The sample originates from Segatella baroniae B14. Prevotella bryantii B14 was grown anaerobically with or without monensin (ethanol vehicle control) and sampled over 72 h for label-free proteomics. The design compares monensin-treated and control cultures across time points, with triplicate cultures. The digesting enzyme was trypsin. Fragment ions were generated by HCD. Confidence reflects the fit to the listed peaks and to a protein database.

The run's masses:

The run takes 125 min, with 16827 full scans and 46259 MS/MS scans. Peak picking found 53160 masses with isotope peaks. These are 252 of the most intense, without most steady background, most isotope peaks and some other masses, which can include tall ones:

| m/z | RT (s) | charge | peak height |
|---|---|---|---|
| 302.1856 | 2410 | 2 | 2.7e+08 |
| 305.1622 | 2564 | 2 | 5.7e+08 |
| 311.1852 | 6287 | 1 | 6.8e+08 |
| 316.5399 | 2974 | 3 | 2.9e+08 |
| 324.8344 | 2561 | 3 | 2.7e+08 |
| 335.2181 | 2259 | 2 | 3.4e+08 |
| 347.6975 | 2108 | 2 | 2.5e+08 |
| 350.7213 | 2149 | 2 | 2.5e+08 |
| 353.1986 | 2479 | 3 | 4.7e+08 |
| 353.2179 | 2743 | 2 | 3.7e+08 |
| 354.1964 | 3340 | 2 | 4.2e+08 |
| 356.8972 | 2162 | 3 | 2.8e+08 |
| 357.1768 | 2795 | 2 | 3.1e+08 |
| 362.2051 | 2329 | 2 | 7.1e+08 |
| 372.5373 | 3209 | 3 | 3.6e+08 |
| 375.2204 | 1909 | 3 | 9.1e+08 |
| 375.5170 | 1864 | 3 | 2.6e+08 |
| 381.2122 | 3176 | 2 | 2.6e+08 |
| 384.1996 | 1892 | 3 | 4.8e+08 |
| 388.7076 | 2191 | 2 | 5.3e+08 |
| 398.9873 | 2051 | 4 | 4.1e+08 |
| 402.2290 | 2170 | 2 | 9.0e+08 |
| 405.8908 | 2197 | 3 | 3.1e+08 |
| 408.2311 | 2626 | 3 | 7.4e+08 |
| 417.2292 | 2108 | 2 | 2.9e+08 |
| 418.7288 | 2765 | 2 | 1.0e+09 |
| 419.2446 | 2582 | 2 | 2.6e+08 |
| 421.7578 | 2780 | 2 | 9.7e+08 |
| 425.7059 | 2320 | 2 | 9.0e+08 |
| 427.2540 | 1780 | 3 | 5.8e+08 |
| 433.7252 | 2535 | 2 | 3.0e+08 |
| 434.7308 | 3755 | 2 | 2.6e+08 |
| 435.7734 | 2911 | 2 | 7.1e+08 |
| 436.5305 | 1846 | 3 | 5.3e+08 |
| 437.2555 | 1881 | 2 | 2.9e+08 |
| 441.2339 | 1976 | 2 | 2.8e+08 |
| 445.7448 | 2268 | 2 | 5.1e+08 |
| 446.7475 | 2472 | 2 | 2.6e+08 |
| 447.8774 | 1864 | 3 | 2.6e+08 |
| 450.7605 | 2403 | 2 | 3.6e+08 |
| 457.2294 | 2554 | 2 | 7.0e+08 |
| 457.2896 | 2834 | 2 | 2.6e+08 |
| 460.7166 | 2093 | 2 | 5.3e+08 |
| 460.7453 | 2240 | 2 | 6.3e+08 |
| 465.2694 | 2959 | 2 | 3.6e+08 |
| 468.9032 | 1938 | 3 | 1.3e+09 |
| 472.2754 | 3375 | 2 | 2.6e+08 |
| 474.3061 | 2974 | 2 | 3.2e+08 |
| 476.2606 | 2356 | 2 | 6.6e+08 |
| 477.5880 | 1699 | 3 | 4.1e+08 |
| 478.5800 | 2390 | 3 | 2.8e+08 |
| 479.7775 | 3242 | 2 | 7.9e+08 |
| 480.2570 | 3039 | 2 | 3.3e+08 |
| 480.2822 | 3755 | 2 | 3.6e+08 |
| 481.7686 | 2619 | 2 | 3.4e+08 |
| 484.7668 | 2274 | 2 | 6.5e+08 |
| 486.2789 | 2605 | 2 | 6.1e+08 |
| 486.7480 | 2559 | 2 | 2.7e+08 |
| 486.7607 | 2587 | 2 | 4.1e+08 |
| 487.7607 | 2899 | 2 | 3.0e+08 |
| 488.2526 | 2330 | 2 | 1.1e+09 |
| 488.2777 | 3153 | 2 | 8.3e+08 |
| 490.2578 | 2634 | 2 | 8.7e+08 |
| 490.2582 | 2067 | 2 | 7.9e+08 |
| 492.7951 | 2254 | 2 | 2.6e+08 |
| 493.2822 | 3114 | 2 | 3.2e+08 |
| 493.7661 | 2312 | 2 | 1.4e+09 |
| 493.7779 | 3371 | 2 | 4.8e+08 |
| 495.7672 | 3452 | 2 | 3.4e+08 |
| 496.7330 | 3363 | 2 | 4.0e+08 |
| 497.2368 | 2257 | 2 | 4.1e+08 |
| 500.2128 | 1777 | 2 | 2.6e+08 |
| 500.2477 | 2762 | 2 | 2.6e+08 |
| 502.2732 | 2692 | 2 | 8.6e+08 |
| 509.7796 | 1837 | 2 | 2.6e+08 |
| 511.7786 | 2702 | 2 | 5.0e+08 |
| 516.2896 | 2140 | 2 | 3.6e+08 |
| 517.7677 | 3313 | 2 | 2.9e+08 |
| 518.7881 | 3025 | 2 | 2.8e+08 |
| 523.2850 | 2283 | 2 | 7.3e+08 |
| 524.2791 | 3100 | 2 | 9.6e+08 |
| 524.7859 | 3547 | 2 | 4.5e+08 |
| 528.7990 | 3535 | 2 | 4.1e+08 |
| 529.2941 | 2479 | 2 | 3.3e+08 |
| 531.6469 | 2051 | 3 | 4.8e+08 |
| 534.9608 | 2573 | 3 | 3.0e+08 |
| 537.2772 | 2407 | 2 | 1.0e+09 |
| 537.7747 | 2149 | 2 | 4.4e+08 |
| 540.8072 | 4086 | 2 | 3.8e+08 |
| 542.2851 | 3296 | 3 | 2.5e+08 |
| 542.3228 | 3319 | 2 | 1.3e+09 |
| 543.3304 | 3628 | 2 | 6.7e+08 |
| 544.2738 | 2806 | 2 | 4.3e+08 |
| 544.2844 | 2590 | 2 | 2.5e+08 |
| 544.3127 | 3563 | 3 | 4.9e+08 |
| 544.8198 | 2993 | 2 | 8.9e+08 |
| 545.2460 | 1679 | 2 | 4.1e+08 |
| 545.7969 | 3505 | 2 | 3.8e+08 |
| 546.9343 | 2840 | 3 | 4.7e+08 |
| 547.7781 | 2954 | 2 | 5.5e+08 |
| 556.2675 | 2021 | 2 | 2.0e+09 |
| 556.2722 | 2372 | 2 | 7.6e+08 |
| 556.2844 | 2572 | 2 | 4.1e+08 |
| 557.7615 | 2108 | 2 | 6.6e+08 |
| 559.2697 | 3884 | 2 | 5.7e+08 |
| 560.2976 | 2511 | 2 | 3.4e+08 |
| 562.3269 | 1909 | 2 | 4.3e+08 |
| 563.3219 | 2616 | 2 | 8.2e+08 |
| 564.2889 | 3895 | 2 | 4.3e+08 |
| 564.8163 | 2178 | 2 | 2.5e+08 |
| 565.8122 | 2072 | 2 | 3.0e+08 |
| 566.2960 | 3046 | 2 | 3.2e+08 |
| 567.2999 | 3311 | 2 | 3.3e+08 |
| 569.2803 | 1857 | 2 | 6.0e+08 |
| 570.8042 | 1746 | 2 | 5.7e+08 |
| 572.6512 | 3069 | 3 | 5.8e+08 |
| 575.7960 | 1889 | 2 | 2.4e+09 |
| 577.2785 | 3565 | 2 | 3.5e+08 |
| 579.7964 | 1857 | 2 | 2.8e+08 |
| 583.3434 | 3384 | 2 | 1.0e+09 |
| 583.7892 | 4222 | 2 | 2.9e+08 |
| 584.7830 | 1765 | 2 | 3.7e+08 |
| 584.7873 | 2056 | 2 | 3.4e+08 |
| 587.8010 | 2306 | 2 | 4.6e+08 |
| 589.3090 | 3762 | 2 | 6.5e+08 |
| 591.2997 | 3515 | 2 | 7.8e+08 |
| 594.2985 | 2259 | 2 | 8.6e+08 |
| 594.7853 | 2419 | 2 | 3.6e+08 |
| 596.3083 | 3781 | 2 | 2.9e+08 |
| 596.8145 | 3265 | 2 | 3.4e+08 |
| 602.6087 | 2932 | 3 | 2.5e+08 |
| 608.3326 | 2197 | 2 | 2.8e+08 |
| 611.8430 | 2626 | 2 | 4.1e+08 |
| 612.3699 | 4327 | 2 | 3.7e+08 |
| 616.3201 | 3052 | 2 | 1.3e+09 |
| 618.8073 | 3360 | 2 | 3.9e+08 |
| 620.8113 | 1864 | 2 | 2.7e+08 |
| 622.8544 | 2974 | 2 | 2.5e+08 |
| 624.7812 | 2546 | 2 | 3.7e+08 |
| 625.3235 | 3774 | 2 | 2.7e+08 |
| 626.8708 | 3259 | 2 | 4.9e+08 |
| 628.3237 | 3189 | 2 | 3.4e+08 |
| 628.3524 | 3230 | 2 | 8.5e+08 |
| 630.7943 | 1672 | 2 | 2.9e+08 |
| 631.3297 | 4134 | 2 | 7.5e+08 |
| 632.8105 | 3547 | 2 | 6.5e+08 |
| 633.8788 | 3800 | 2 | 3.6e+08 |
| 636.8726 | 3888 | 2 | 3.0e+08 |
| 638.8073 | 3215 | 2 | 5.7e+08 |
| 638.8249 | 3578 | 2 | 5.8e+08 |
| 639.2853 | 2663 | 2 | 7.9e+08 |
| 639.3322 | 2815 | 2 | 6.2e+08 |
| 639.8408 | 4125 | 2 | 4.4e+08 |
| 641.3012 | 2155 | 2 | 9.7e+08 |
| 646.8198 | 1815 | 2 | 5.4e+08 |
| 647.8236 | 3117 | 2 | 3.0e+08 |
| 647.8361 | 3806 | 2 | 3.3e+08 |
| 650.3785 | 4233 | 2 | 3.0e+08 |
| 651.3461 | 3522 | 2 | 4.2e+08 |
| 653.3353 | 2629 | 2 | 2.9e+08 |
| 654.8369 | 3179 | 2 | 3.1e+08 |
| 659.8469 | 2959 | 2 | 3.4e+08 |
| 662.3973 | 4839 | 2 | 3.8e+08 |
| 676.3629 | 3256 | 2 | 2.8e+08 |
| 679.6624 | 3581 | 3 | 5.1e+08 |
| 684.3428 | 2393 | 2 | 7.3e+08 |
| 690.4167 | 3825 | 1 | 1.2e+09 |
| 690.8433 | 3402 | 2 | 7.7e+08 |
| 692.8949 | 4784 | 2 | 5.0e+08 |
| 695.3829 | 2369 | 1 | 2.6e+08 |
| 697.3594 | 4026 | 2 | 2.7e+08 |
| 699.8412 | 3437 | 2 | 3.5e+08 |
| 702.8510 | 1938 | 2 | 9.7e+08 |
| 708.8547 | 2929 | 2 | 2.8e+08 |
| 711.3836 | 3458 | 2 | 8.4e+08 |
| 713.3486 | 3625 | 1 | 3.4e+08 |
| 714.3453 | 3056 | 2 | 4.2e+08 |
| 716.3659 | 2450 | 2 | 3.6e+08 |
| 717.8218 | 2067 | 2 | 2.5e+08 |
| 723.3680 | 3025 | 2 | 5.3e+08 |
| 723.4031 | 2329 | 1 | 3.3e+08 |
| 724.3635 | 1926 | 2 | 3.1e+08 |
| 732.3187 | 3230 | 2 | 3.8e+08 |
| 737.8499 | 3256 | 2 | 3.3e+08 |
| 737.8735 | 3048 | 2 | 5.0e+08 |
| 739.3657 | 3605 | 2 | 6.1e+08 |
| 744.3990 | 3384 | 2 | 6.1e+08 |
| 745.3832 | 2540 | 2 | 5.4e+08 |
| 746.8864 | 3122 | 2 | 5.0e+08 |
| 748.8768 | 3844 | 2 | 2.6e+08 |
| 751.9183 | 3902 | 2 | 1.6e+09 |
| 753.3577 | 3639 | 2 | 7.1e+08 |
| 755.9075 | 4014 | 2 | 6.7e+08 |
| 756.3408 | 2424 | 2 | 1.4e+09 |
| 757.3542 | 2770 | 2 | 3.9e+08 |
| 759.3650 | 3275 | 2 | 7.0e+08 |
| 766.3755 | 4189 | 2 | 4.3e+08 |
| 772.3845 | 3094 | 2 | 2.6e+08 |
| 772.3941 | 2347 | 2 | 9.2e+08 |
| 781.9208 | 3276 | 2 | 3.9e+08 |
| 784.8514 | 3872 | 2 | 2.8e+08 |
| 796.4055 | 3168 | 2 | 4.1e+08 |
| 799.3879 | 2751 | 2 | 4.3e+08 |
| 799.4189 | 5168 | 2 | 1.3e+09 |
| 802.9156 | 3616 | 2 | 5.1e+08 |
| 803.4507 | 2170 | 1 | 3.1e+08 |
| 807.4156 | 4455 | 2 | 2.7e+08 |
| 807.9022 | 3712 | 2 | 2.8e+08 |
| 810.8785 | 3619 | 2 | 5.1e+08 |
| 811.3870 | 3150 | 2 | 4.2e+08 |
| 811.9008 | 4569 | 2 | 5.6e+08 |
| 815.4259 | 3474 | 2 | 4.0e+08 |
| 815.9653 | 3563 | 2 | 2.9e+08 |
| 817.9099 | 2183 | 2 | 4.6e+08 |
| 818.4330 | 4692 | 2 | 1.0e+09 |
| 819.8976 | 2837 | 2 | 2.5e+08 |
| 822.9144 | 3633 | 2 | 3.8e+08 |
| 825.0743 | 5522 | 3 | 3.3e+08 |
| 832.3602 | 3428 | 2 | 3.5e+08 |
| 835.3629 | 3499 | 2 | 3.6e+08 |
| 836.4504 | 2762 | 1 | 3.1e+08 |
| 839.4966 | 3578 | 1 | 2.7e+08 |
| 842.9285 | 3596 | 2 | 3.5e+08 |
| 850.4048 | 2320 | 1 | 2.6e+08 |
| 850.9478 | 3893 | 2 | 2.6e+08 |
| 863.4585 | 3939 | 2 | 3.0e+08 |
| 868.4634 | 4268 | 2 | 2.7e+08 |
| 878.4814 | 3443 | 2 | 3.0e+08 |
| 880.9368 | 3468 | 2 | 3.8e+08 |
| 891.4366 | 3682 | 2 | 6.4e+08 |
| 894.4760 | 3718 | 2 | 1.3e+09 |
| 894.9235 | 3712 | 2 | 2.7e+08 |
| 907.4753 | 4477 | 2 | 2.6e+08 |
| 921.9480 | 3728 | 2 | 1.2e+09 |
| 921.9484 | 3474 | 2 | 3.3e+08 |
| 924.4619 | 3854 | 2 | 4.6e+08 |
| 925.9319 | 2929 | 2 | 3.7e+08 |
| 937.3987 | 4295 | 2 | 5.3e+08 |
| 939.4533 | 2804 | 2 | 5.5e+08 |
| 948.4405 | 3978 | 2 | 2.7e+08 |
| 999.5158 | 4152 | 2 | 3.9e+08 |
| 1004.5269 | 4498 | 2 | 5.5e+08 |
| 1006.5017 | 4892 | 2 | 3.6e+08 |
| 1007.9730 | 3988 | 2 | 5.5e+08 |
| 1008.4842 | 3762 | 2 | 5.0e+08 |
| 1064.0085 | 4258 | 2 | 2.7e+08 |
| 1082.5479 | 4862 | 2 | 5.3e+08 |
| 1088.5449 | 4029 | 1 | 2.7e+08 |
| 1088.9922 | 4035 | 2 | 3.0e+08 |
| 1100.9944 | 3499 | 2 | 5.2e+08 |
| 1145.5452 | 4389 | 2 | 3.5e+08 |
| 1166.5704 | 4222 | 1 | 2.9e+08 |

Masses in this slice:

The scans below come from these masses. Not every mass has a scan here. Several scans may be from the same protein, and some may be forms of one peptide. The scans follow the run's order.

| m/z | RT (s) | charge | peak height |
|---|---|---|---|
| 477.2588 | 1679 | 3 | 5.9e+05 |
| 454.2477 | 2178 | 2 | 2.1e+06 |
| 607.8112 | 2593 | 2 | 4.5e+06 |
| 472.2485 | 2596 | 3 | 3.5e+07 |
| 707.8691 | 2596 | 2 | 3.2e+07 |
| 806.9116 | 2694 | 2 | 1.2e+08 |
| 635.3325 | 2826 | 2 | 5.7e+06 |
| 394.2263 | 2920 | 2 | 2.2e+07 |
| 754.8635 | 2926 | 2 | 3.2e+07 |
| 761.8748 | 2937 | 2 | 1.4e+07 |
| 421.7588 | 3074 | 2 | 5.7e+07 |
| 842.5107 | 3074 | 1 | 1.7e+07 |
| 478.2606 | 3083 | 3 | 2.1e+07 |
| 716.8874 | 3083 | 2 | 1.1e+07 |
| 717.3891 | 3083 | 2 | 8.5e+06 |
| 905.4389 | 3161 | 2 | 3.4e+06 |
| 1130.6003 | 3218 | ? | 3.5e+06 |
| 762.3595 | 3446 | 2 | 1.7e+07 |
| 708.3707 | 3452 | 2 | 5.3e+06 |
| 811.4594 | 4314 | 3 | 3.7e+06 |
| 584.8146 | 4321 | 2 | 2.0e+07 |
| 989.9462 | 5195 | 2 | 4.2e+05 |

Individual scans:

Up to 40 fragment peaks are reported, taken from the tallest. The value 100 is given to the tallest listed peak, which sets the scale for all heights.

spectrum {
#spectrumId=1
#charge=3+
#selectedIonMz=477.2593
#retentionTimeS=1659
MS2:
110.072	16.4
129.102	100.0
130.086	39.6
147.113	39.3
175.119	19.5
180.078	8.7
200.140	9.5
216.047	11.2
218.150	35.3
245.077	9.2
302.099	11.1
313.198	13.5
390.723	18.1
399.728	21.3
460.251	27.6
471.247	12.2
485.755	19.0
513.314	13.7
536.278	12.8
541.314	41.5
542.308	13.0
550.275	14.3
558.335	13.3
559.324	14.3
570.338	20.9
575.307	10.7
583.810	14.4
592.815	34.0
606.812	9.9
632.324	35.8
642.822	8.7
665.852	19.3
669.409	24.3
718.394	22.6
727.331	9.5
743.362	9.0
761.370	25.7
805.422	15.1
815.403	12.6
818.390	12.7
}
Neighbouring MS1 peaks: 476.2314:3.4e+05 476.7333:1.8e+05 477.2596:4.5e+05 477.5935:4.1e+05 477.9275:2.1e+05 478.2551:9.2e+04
Peptide call: VGRVEKEGDEIAK
How sure: near certain, 99%
Identified fragments: {"a2": 129.102, "y1-NH3": 130.086, "y1": 147.113, "y2-H2O": 200.140, "y2": 218.150, "internal DE": 245.077, "internal EGD": 302.099, "b3": 313.198, "b7-H2O++": 390.723, "b7++": 399.728, "parent-H2O+++": 471.247, "b9++": 485.755, "a5": 513.314, "b5": 541.314, "b10++": 550.275, "y5": 575.307, "b11++": 606.812, "y6": 632.324, "y12++": 665.852, "b6": 669.409, "y7-H2O": 743.362, "y7": 761.370}

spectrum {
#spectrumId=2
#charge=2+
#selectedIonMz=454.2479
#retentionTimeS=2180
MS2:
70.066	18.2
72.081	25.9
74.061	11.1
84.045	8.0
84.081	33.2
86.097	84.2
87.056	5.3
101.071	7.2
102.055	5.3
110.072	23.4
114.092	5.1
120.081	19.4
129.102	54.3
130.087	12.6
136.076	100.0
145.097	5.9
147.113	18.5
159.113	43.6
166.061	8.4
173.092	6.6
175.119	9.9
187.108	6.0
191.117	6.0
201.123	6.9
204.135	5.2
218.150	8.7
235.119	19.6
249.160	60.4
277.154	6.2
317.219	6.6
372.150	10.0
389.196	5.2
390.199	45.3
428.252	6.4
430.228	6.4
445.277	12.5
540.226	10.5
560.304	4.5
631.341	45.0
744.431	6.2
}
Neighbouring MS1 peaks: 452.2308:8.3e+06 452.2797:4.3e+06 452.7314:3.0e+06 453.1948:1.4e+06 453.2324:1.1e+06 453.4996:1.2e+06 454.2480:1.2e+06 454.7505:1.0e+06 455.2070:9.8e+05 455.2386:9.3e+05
Peptide call: YIADQGIK
How sure: near certain, 99%
Identified fragments: {"immonium Q-NH3": 84.045, "immonium K-NH3": 84.081, "immonium L/I": 86.097, "immonium Q": 101.071, "y1-H2O": 129.102, "y1-NH3": 130.087, "immonium Y": 136.076, "y1": 147.113, "a2": 249.160, "b2": 277.154, "y3": 317.219, "internal ADQG": 372.150, "y4-NH3": 428.252, "y4": 445.277, "y5": 560.304, "y6": 631.341, "y7": 744.431}

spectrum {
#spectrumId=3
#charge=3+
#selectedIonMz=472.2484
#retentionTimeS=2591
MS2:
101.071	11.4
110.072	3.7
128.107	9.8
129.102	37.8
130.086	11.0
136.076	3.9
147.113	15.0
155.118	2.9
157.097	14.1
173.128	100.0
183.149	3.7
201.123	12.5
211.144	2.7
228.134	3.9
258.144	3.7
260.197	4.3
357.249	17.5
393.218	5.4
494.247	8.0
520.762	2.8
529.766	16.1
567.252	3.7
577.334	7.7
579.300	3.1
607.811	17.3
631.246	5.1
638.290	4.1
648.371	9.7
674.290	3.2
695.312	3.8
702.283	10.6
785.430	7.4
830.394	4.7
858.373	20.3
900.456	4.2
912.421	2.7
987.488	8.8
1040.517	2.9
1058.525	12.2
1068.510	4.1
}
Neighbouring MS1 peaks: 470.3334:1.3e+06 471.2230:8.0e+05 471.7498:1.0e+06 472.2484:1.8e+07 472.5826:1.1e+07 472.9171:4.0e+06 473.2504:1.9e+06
Peptide call: TVGVASDHAGYPLK
How sure: near certain, 99%
Identified fragments: {"immonium H": 110.072, "y1-H2O": 129.102, "y1-NH3": 130.086, "immonium Y": 136.076, "y1": 147.113, "internal VG": 157.097, "a2": 173.128, "internal PL-CO": 183.149, "b2": 201.123, "internal PL": 211.144, "internal GVA": 228.134, "b3": 258.144, "y2": 260.197, "y3": 357.249, "y7++": 393.218, "y9++": 494.247, "y10-H2O++": 520.762, "y10++": 529.766, "y5": 577.334, "y11++": 579.300, "y12++": 607.811, "y6": 648.371, "y7": 785.430, "y8": 900.456, "y9": 987.488, "y10-H2O": 1040.517, "y10": 1058.525}

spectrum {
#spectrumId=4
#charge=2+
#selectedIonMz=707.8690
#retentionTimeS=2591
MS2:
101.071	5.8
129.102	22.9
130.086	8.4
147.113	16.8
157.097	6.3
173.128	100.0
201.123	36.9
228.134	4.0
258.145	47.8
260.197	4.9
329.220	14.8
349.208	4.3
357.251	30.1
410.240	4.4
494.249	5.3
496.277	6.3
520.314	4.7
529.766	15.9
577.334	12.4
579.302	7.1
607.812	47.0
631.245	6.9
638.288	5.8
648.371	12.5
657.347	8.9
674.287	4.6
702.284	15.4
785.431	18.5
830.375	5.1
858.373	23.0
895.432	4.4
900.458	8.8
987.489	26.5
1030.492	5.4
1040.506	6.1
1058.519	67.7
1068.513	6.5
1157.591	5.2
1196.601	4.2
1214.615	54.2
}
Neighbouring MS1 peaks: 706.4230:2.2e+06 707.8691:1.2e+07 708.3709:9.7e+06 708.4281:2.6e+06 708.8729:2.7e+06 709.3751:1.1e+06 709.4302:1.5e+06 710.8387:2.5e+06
The same neutral mass as scan 3, in a different charge state and at about the same time. Shared peaks include that scan's y7, y8, y9, y9++, y10, y10++, y11++ and y12++.
Peptide call: TVGVASDHAGYPLK
How sure: near certain, 99%
Identified fragments: {"y1-H2O": 129.102, "y1-NH3": 130.086, "y1": 147.113, "internal VG": 157.097, "a2": 173.128, "b2": 201.123, "internal GVA": 228.134, "b3": 258.145, "y2": 260.197, "y3": 357.251, "b5-H2O": 410.240, "y9++": 494.249, "y4": 520.314, "y10++": 529.766, "y5": 577.334, "y11++": 579.302, "y12++": 607.812, "y6": 648.371, "y13++": 657.347, "y7": 785.431, "b10": 895.432, "y8": 900.458, "y9": 987.489, "y10-H2O": 1040.506, "y10": 1058.519, "y11": 1157.591, "y12-H2O": 1196.601, "y12": 1214.615}

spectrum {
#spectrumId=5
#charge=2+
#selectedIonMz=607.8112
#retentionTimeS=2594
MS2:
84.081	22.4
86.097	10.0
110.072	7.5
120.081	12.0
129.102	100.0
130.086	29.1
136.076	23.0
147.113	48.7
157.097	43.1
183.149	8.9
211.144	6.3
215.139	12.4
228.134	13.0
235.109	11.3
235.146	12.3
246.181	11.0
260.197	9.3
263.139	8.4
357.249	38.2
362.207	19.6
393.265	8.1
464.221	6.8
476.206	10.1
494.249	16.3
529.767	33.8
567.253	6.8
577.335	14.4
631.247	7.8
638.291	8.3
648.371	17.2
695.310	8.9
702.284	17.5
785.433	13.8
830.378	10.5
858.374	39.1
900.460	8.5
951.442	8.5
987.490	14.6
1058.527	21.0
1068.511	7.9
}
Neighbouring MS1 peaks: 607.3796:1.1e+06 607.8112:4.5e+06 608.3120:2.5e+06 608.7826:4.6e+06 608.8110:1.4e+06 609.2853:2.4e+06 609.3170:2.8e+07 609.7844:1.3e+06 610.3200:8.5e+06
Relative to scan 3, the neutral mass is about 200.12 Da lighter. Shared peaks include that scan's y5, y6, y7, y8, y9, y9++, y10 and y10++.
Peptide call: GVASDHAGYPLK
How sure: near certain, 99%
Identified fragments: {"immonium K-NH3": 84.081, "immonium L/I": 86.097, "immonium H": 110.072, "a2": 129.102, "y1-NH3": 130.086, "immonium Y": 136.076, "y1": 147.113, "b2": 157.097, "internal PL-CO": 183.149, "internal PL": 211.144, "b3": 228.134, "y2": 260.197, "y3": 357.249, "y9++": 494.249, "y10++": 529.767, "b6": 567.253, "y5": 577.335, "b7": 638.291, "y6": 648.371, "b8": 695.310, "y7": 785.433, "a9": 830.378, "b9": 858.374, "y8": 900.460, "y9": 987.490, "y10": 1058.527, "b11": 1068.511}

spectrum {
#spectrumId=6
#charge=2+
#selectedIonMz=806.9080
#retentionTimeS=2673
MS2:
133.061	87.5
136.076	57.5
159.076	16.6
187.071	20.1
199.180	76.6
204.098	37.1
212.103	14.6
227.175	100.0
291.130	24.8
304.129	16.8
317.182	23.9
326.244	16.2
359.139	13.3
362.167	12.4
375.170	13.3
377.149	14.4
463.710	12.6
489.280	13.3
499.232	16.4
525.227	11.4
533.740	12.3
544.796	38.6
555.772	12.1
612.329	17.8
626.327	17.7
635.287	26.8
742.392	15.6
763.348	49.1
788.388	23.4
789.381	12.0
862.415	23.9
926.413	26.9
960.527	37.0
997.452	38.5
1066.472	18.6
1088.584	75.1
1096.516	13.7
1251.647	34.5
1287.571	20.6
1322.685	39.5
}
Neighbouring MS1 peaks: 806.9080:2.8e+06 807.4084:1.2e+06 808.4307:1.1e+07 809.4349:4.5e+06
Peptide call: LIVPHSQGQQYASAN
How sure: near certain, 99%
Identified fragments: {"y1": 133.061, "immonium Y": 136.076, "internal AS": 159.076, "y2-NH3": 187.071, "a2": 199.180, "y2": 204.098, "b2": 227.175, "y3": 291.130, "b3": 326.244, "y4": 362.167, "y5": 525.227, "b10++": 544.796, "b11++": 626.327, "internal PHSQGQ": 635.287, "b9": 960.527, "b10": 1088.584, "b11": 1251.647, "y12": 1287.571, "b12": 1322.685}

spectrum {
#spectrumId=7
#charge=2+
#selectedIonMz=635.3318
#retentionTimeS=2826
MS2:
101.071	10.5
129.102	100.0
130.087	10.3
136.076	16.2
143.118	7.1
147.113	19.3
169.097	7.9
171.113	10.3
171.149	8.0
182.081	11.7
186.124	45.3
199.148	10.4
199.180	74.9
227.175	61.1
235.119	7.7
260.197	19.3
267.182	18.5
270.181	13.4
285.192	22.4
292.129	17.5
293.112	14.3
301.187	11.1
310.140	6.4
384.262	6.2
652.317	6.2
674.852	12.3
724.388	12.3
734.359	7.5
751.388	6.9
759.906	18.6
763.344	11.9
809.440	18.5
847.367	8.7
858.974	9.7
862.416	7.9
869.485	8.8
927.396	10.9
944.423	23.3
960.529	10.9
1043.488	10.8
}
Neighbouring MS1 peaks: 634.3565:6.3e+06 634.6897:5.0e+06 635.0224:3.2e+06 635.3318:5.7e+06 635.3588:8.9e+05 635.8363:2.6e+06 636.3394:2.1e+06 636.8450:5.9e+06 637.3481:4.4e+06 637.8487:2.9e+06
Against scan 6, this peptide measures about 343.15 Da lighter. Recurring here: that scan's b2 and b9. Moved by the same mass: that scan's y5 to 182.081 (y1 here), y12 to 944.423 (y8 here).
Peptide call: LIVPHSQGQQY
How sure: near certain, 99%
Identified fragments: {"immonium Q": 101.071, "immonium Y": 136.076, "y1": 182.081, "a2": 199.180, "b2": 227.175, "y2-H2O": 292.129, "y2-NH3": 293.112, "y2": 310.140, "y7": 847.367, "y8-NH3": 927.396, "y8": 944.423, "b9": 960.529, "y9": 1043.488}

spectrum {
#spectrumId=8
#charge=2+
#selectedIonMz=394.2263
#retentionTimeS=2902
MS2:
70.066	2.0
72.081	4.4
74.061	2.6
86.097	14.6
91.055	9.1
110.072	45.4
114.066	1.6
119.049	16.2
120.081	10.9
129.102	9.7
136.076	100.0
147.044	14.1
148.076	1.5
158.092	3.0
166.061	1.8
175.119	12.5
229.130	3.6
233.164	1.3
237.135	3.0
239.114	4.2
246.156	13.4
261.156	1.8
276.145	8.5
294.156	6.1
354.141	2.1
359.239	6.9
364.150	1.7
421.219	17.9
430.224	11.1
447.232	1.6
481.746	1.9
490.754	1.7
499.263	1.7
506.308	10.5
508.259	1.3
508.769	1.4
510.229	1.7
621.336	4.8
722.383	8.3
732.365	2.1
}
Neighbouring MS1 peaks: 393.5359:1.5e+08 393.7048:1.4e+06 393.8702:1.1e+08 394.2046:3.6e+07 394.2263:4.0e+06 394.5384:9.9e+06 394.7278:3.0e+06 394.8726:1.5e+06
Peptide call: AGLVWNK
How sure: very likely, 90%
Identified fragments: {"immonium V": 72.081, "immonium L/I": 86.097, "y1-H2O": 129.102, "y2": 261.156, "y3": 447.232}
Another precursor seems to contribute: YGVHTDFIAR [z=3] - y1 175.119, y2 246.156, y3 359.239, y4 506.308, y5 621.336, y6 722.383

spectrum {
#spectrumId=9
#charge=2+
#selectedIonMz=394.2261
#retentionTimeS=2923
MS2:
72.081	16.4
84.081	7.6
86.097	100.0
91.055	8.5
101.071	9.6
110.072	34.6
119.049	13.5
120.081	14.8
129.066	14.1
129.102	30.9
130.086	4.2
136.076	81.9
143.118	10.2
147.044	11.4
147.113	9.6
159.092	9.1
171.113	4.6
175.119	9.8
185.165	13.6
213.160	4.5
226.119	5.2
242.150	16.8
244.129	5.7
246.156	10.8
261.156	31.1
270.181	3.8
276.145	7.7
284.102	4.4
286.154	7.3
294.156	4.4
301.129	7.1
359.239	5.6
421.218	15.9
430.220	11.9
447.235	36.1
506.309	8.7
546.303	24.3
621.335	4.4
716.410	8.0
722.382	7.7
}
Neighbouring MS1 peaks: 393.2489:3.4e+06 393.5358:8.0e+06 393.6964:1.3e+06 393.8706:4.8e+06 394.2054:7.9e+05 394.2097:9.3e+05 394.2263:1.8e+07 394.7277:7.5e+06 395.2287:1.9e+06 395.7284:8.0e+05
Peptide call: AGLVWNK
How sure: near certain, 99%
Identified fragments: {"immonium V": 72.081, "immonium K-NH3": 84.081, "immonium L/I": 86.097, "a2": 101.071, "b2": 129.066, "y1-H2O": 129.102, "y1-NH3": 130.086, "internal GL-CO": 143.118, "y1": 147.113, "immonium W": 159.092, "internal GL": 171.113, "internal LV-CO": 185.165, "internal LV": 213.160, "b3": 242.150, "y2-NH3": 244.129, "y2": 261.156, "internal GLV": 270.181, "internal VW": 286.154, "internal WN": 301.129, "y3": 447.235, "y4": 546.303, "y6": 716.410}
Another precursor seems to contribute: YGVHTDFIAR [z=3] - y1 175.119, y2 246.156, y3 359.239, y4 506.309, y5 621.335, y6 722.382

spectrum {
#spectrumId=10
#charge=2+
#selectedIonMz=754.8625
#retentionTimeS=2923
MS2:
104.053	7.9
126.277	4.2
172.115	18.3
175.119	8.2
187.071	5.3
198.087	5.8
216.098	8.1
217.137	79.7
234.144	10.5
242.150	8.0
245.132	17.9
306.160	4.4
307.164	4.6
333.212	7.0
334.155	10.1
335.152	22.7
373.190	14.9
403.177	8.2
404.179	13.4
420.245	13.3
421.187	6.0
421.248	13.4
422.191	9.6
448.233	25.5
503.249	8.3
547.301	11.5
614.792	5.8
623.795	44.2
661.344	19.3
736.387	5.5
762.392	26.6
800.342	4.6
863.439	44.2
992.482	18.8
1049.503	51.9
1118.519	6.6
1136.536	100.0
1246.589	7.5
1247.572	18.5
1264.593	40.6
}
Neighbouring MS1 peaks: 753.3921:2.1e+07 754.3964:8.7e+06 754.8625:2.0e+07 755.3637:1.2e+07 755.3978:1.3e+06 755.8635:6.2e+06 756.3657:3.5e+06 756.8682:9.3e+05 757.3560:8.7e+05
Peptide call: MIQSGETTNVLC[Carbamidomethyl]R
How sure: near certain, 99%
Identified fragments: {"immonium M": 104.053, "y1": 175.119, "internal GE": 187.071, "internal QS-H2O": 198.087, "internal QS": 216.098, "a2": 217.137, "internal IQ": 242.150, "b2": 245.132, "y2": 335.152, "b3": 373.190, "y3": 448.233, "y4": 547.301, "y11-H2O++": 623.795, "y5": 661.344, "y6": 762.392, "y7": 863.439, "y8": 992.482, "y9": 1049.503, "y10-H2O": 1118.519, "y10": 1136.536, "y11-H2O": 1246.589, "y11-NH3": 1247.572, "y11": 1264.593}

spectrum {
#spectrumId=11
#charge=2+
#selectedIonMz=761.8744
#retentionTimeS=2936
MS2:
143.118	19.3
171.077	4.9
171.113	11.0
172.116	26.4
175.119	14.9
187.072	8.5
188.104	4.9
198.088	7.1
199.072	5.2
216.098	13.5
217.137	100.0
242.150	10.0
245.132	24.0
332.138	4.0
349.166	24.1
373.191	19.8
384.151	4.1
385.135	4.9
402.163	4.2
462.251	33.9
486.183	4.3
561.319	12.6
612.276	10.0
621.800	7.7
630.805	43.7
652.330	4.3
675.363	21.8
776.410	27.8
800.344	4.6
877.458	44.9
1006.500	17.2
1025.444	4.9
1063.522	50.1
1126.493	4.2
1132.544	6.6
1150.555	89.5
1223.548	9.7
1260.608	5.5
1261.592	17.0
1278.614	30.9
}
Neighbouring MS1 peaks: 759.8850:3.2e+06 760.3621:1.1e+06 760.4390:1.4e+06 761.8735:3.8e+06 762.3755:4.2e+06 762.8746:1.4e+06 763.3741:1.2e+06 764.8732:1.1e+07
Relative to scan 10, the neutral mass is about 14.02 Da heavier. Shared peaks include scan 10's b2, b3 and y1. Shifted by that mass: that scan's y2 to 349.166, y3 to 462.251, y4 to 561.319, y5 to 675.363, y6 to 776.410.
Peptide call: MIQSGETTNVLC[Propionamide]R
How sure: very likely, 90%
Identified fragments: {"y1": 175.119, "internal GE": 187.072, "internal QS-CO": 188.104, "internal QS-H2O": 198.088, "internal QS": 216.098, "a2": 217.137, "internal IQ": 242.150, "b2": 245.132, "y2-NH3": 332.138, "y2": 349.166, "b3": 373.191, "internal QSGE": 402.163, "y3": 462.251, "y4": 561.319, "y11-H2O++": 630.805, "y5": 675.363, "y6": 776.410, "y7": 877.458, "y8": 1006.500, "y9": 1063.522, "y10-H2O": 1132.544, "y10": 1150.555, "y11-H2O": 1260.608, "y11-NH3": 1261.592, "y11": 1278.614}

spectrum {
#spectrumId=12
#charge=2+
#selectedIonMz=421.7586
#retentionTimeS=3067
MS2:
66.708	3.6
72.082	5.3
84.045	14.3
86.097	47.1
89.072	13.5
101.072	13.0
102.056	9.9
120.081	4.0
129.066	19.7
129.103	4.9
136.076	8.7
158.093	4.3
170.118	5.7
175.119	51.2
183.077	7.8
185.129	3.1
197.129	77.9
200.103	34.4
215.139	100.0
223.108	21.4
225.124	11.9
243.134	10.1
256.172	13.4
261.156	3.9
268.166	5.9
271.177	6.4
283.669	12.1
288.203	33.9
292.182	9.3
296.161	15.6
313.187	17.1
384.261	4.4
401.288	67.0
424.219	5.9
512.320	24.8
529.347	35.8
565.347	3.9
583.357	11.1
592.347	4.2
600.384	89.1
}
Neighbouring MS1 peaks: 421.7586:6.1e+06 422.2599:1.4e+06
Peptide call: EIAQLIR
How sure: near certain, 99%
Identified fragments: {"immonium E-H2O": 84.045, "immonium L/I": 86.097, "immonium Q": 101.072, "a1": 102.056, "y1-NH3": 158.093, "y1": 175.119, "internal IA": 185.129, "internal AQ": 200.103, "a2": 215.139, "b2-H2O": 225.124, "b2": 243.134, "y2-NH3": 271.177, "y2": 288.203, "y5-NH3++": 292.182, "b3-H2O": 296.161, "internal IAQ": 313.187, "y3-NH3": 384.261, "y3": 401.288, "b4-H2O": 424.219, "y4-NH3": 512.320, "y4": 529.347, "y5-NH3": 583.357, "y5": 600.384}

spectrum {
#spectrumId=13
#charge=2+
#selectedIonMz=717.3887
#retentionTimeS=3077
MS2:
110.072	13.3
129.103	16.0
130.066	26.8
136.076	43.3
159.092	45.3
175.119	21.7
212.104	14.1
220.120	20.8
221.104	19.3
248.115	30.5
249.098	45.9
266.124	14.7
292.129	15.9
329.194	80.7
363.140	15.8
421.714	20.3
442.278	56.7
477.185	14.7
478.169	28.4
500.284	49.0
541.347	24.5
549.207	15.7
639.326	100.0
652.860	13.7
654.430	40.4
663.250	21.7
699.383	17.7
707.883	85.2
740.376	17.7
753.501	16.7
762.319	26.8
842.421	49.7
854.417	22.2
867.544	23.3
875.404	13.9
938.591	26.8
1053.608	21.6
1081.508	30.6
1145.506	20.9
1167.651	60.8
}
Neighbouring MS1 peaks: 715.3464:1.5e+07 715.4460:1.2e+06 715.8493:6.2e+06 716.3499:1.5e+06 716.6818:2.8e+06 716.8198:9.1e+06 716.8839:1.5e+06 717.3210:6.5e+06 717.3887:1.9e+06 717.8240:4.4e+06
Peptide call: QHNDANVLVLPGR isolated at M+1
How sure: near certain, 99%
Identified fragments: {"immonium H": 110.072, "y1": 175.119, "b2-H2O": 248.115, "b2-NH3": 249.098, "b2": 266.124, "y3": 329.194, "b3-NH3": 363.140, "y4": 442.278, "b4-H2O": 477.185, "b4-NH3": 478.169, "y5": 541.347, "b5-NH3": 549.207, "y12++": 652.860, "y6": 654.430, "b6-NH3": 663.250, "parent-H2O++": 707.883, "y7": 753.501, "b7-NH3": 762.319, "y8": 867.544, "b8-NH3": 875.404, "y10": 1053.608, "y11": 1167.651}

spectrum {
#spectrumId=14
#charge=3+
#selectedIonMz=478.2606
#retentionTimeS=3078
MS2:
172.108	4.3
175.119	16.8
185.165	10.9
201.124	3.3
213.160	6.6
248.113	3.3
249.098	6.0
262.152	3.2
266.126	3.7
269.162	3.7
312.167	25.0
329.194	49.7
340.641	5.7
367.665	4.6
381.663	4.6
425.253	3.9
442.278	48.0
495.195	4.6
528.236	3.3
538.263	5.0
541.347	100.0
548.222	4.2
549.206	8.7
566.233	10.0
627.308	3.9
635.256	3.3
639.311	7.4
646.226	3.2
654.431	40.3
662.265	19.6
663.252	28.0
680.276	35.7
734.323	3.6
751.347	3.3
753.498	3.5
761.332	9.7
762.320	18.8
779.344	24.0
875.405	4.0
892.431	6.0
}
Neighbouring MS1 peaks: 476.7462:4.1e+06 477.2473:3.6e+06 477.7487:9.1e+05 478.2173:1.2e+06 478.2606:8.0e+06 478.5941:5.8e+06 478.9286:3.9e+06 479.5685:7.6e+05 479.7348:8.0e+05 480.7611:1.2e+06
Peptide call: QHNDANVLVLPGR
How sure: near certain, 99%
Identified fragments: {"y1": 175.119, "internal VL-CO": 185.165, "internal VL": 213.160, "b2-H2O": 248.113, "b2-NH3": 249.098, "b2": 266.126, "y3-NH3": 312.167, "y3": 329.194, "b6++": 340.641, "b7-NH3++": 381.663, "y4-NH3": 425.253, "y4": 442.278, "b4": 495.195, "y5": 541.347, "b5-H2O": 548.222, "b5-NH3": 549.206, "b5": 566.233, "y6": 654.431, "b6-H2O": 662.265, "b6-NH3": 663.252, "b6": 680.276, "a7": 751.347, "y7": 753.498, "b7-H2O": 761.332, "b7-NH3": 762.320, "b7": 779.344, "b8-NH3": 875.405, "b8": 892.431}

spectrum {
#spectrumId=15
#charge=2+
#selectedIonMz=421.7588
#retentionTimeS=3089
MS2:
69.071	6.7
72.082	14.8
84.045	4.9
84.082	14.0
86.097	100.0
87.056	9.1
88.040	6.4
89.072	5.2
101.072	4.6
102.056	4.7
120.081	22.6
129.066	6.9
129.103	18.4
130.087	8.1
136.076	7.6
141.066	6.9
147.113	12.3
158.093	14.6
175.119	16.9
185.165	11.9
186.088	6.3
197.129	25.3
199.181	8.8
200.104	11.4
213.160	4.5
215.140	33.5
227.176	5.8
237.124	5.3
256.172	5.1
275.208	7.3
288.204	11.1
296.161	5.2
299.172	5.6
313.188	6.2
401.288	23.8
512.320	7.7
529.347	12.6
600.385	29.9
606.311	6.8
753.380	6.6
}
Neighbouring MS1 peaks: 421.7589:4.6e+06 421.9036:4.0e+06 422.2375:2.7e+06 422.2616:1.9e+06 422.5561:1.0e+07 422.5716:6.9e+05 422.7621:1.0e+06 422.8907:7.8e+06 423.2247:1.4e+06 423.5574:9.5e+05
Same precursor as scan 12 and at about the same time. Recurring here: scan 12's y1, y2, y3, y4 and y5.
Peptide call: EIAQLIR
How sure: near certain, 99%
Identified fragments: {"immonium E-H2O": 84.045, "immonium L/I": 86.097, "immonium Q": 101.072, "a1": 102.056, "y1-NH3": 158.093, "y1": 175.119, "internal LI-CO": 199.181, "internal AQ": 200.104, "a2": 215.140, "internal LI": 227.176, "y2": 288.204, "b3-H2O": 296.161, "internal IAQ": 313.188, "y3": 401.288, "y4-NH3": 512.320, "y4": 529.347, "y5": 600.385}

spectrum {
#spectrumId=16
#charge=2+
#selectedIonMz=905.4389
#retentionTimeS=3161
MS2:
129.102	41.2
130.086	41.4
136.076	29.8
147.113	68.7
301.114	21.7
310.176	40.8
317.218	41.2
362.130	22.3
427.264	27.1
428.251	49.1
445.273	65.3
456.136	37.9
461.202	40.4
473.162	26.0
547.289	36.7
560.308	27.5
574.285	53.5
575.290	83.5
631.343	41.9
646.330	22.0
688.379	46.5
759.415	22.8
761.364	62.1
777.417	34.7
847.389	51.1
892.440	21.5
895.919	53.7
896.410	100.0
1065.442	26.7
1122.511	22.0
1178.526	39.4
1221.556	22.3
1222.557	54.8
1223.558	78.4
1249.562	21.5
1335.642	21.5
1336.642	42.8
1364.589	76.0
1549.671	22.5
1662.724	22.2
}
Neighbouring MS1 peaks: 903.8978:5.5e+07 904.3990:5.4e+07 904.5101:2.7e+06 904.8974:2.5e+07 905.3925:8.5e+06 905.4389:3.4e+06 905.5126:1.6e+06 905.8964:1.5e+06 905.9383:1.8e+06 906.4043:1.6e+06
Peptide call: ERDC[Carbamidomethyl]INNYIADQGIK isolated at M+1
How sure: near certain, 99%
Identified fragments: {"y1-H2O": 129.102, "y1-NH3": 130.086, "immonium Y": 136.076, "y1": 147.113, "internal DQG": 301.114, "y3": 317.218, "y4-H2O": 427.264, "y4-NH3": 428.251, "y4": 445.273, "y5": 560.308, "y6": 631.343, "b8": 1065.442, "b9": 1178.526, "b10": 1249.562, "b11": 1364.589, "b13": 1549.671}

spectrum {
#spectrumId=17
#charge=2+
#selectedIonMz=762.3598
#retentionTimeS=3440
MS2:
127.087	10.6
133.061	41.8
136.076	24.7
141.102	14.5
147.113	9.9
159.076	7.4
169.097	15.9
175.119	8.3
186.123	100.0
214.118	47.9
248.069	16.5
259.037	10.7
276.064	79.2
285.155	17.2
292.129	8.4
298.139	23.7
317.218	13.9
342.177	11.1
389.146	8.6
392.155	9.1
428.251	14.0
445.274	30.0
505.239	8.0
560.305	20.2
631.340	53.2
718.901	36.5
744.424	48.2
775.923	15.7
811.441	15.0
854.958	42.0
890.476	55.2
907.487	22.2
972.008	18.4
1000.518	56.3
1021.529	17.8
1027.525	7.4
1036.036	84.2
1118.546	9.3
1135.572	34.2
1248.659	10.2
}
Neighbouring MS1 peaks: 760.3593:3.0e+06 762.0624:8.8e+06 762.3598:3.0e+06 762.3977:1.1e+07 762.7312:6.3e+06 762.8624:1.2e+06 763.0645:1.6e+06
Compared with scan 2, this peptide measures about 616.22 Da heavier. The peaks in common include that scan's y1, y3, y4, y5, y6 and y7.
Peptide call: DC[Carbamidomethyl]INNYIADQGIK
How sure: near certain, 99%
Identified fragments: {"immonium Y": 136.076, "y1": 147.113, "a2": 248.069, "b2": 276.064, "y3": 317.218, "internal INN": 342.177, "b3": 389.146, "internal NNY": 392.155, "y4-NH3": 428.251, "y4": 445.274, "internal INNY": 505.239, "y5": 560.305, "y6": 631.340, "y7": 744.424, "y8": 907.487, "y9": 1021.529, "y10-NH3": 1118.546, "y10": 1135.572, "y11": 1248.659}

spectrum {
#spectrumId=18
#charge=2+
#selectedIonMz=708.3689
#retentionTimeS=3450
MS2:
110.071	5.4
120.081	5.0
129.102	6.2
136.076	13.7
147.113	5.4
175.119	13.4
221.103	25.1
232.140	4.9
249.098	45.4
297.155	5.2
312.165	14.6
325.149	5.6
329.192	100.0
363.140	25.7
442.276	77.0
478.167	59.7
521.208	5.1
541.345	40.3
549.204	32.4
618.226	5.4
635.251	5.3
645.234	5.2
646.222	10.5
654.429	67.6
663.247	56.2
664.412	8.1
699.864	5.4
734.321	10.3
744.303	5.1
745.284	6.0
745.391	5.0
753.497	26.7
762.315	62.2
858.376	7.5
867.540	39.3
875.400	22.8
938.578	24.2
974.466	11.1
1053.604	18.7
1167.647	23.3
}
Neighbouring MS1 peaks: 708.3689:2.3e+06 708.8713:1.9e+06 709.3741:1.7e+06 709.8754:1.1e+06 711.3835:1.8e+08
Compared with scan 14, the neutral mass is about 17.04 Da lighter. The peaks in common include that scan's y1, y3, y4, y5, y6 and y7. Shifted by that mass: that scan's b4 to 478.167, b5 to 549.204, b6 to 663.247, b7 to 762.315, b8 to 875.400.
Peptide call: [Gln->pyro-Glu]-QHNDANVLVLPGR
How sure: near certain, 99%
Identified fragments: {"immonium H": 110.071, "y1": 175.119, "a2": 221.103, "y2": 232.140, "b2": 249.098, "y3-NH3": 312.165, "y3": 329.192, "b3": 363.140, "y4": 442.276, "b4": 478.167, "a5": 521.208, "y5": 541.345, "b5": 549.204, "a6": 635.251, "b6-H2O": 645.234, "b6-NH3": 646.222, "y6": 654.429, "b6": 663.247, "parent-NH3++": 699.864, "a7": 734.321, "b7-H2O": 744.303, "b7-NH3": 745.284, "y7": 753.497, "b7": 762.315, "b8-NH3": 858.376, "y8": 867.540, "b8": 875.400, "y9": 938.578, "b9": 974.466, "y10": 1053.604, "y11": 1167.647}

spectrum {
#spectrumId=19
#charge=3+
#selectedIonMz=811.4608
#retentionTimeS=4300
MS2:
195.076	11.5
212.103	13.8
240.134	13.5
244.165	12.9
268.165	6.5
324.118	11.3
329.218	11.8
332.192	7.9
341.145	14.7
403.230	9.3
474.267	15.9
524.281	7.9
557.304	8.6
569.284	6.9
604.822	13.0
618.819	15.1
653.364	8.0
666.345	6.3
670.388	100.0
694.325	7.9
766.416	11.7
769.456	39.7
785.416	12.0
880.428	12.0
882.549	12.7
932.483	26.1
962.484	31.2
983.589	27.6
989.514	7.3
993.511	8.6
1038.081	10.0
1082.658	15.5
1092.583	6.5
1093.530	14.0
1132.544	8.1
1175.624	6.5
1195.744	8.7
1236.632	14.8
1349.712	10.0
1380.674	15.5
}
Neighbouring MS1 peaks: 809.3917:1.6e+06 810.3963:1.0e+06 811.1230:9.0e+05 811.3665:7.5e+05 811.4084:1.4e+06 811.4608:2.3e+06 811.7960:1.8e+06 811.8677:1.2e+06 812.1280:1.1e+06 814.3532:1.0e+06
Peptide call: unassigned
Part of the spectrum fits: LSGVSVAQSGHNVLVTIVPVAANAK [z=3] - y3 332.192, y4 403.230, y5 474.267, y7 670.388, y8 769.456, y10 983.589, y11 1082.658, y12 1195.744, b13 1236.632, b14 1349.712

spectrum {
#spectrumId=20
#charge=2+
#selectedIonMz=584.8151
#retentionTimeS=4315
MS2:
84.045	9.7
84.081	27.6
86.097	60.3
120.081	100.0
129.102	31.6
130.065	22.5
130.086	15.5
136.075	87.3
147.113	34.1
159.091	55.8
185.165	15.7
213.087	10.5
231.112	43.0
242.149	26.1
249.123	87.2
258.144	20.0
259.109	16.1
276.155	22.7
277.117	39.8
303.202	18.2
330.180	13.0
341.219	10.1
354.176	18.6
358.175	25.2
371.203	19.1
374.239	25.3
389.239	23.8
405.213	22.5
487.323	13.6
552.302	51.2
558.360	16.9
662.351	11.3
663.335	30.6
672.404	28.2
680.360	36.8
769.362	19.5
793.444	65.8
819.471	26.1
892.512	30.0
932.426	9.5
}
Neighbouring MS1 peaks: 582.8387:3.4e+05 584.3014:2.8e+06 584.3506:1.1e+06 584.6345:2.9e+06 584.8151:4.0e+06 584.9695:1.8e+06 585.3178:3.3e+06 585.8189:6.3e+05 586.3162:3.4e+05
Peptide call: EFVLQYLEK
How sure: near certain, 99%
Identified fragments: {"immonium E-H2O": 84.045, "immonium K-NH3": 84.081, "immonium L/I": 86.097, "immonium F": 120.081, "y1-H2O": 129.102, "y1-NH3": 130.086, "immonium Y": 136.075, "y1": 147.113, "internal LQ": 242.149, "a2": 249.123, "y2-H2O": 258.144, "b2-H2O": 259.109, "y2": 276.155, "b2": 277.117, "internal VLQ": 341.219, "b3-H2O": 358.175, "y3": 389.239, "internal LQY": 405.213, "y4": 552.302, "y5-H2O": 662.351, "y5-NH3": 663.335, "y5": 680.360, "y6": 793.444, "y7": 892.512}
Another precursor seems to contribute: KAGNPDWYFNALAGVK [z=3] - y3 303.202, b4 371.203, y4 374.239, y5 487.323, y6 558.360, y7 672.404, b7 769.362, y8 819.471, b8 932.426

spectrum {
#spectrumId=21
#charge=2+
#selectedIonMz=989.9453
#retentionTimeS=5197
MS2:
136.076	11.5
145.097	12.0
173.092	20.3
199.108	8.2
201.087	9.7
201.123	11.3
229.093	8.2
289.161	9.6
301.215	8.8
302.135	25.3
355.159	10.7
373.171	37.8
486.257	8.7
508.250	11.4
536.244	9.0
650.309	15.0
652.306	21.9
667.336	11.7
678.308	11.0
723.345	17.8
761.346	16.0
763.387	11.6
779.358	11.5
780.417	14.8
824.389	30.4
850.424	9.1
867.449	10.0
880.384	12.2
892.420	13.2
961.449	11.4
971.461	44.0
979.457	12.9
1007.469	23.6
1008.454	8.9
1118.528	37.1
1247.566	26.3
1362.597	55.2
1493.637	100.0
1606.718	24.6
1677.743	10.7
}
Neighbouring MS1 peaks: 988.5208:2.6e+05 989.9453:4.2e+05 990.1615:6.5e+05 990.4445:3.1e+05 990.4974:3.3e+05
Peptide call: TAEAIMDEFFTASFEGGR
How sure: near certain, 99%
Identified fragments: {"a2": 145.097, "b2": 173.092, "internal AE": 201.087, "y3": 289.161, "b3": 302.135, "b4-H2O": 355.159, "b4": 373.171, "b5": 486.257, "y6": 652.306, "y7": 723.345, "y8": 824.389, "y9": 971.461, "y10": 1118.528, "y11": 1247.566, "y12": 1362.597, "y13": 1493.637, "y14": 1606.718, "y15": 1677.743}

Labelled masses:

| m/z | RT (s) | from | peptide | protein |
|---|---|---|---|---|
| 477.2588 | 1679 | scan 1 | VGRVEKEGDEIAK | Uncharacterized protein (D8DT86) |
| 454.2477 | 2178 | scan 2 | YIADQGIK | Uncharacterized protein (D8DT86) |
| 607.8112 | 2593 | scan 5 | GVASDHAGYPLK | rpiB |
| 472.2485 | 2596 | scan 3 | TVGVASDHAGYPLK | rpiB |
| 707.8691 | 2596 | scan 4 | TVGVASDHAGYPLK | rpiB |
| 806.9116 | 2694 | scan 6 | LIVPHSQGQQYASAN | Uncharacterized protein (D8DT86) |
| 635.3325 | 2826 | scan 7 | LIVPHSQGQQY | Uncharacterized protein (D8DT86) |
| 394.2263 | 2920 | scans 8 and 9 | AGLVWNK | rpiB |
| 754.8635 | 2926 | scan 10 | MIQSGETTNVLC[Carbamidomethyl]R | Uncharacterized protein (D8DT86) |
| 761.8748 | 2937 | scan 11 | MIQSGETTNVLC[Propionamide]R | Uncharacterized protein (D8DT86) |
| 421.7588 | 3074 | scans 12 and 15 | EIAQLIR | rpiB |
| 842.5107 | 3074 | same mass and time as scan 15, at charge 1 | EIAQLIR | rpiB |
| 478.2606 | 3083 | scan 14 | QHNDANVLVLPGR | rpiB |
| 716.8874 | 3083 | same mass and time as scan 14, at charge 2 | QHNDANVLVLPGR | rpiB |
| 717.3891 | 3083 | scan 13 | QHNDANVLVLPGR isolated at M+1 | rpiB |
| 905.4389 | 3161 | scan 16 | ERDC[Carbamidomethyl]INNYIADQGIK isolated at M+1 | Uncharacterized protein (D8DT86) |
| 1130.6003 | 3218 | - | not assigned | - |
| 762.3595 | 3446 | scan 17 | DC[Carbamidomethyl]INNYIADQGIK | Uncharacterized protein (D8DT86) |
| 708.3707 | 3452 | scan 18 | [Gln->pyro-Glu]-QHNDANVLVLPGR | rpiB |
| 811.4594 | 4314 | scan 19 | not assigned | - |
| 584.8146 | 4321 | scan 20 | EFVLQYLEK | rpiB |
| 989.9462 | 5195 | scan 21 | TAEAIMDEFFTASFEGGR | rpiB |

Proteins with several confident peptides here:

- Scans 1, 2, 6, 7, 10, 11, 16 and 17: 7 peptides of Uncharacterized protein (PBR_2839, D8DT86, Segatella baroniae). These scans cover residues 33-47, 88-100, 169-181 and 184-198 of its 212 residues.
- Scans 3, 4, 5, 8, 9, 12, 13, 14, 15, 18, 20 and 21: 7 peptides of Ribose-5-phosphate isomerase B (rpiB, D8DYQ0, Segatella baroniae). These scans cover residues 5-27, 86-112 and 118-135 of its 146 residues.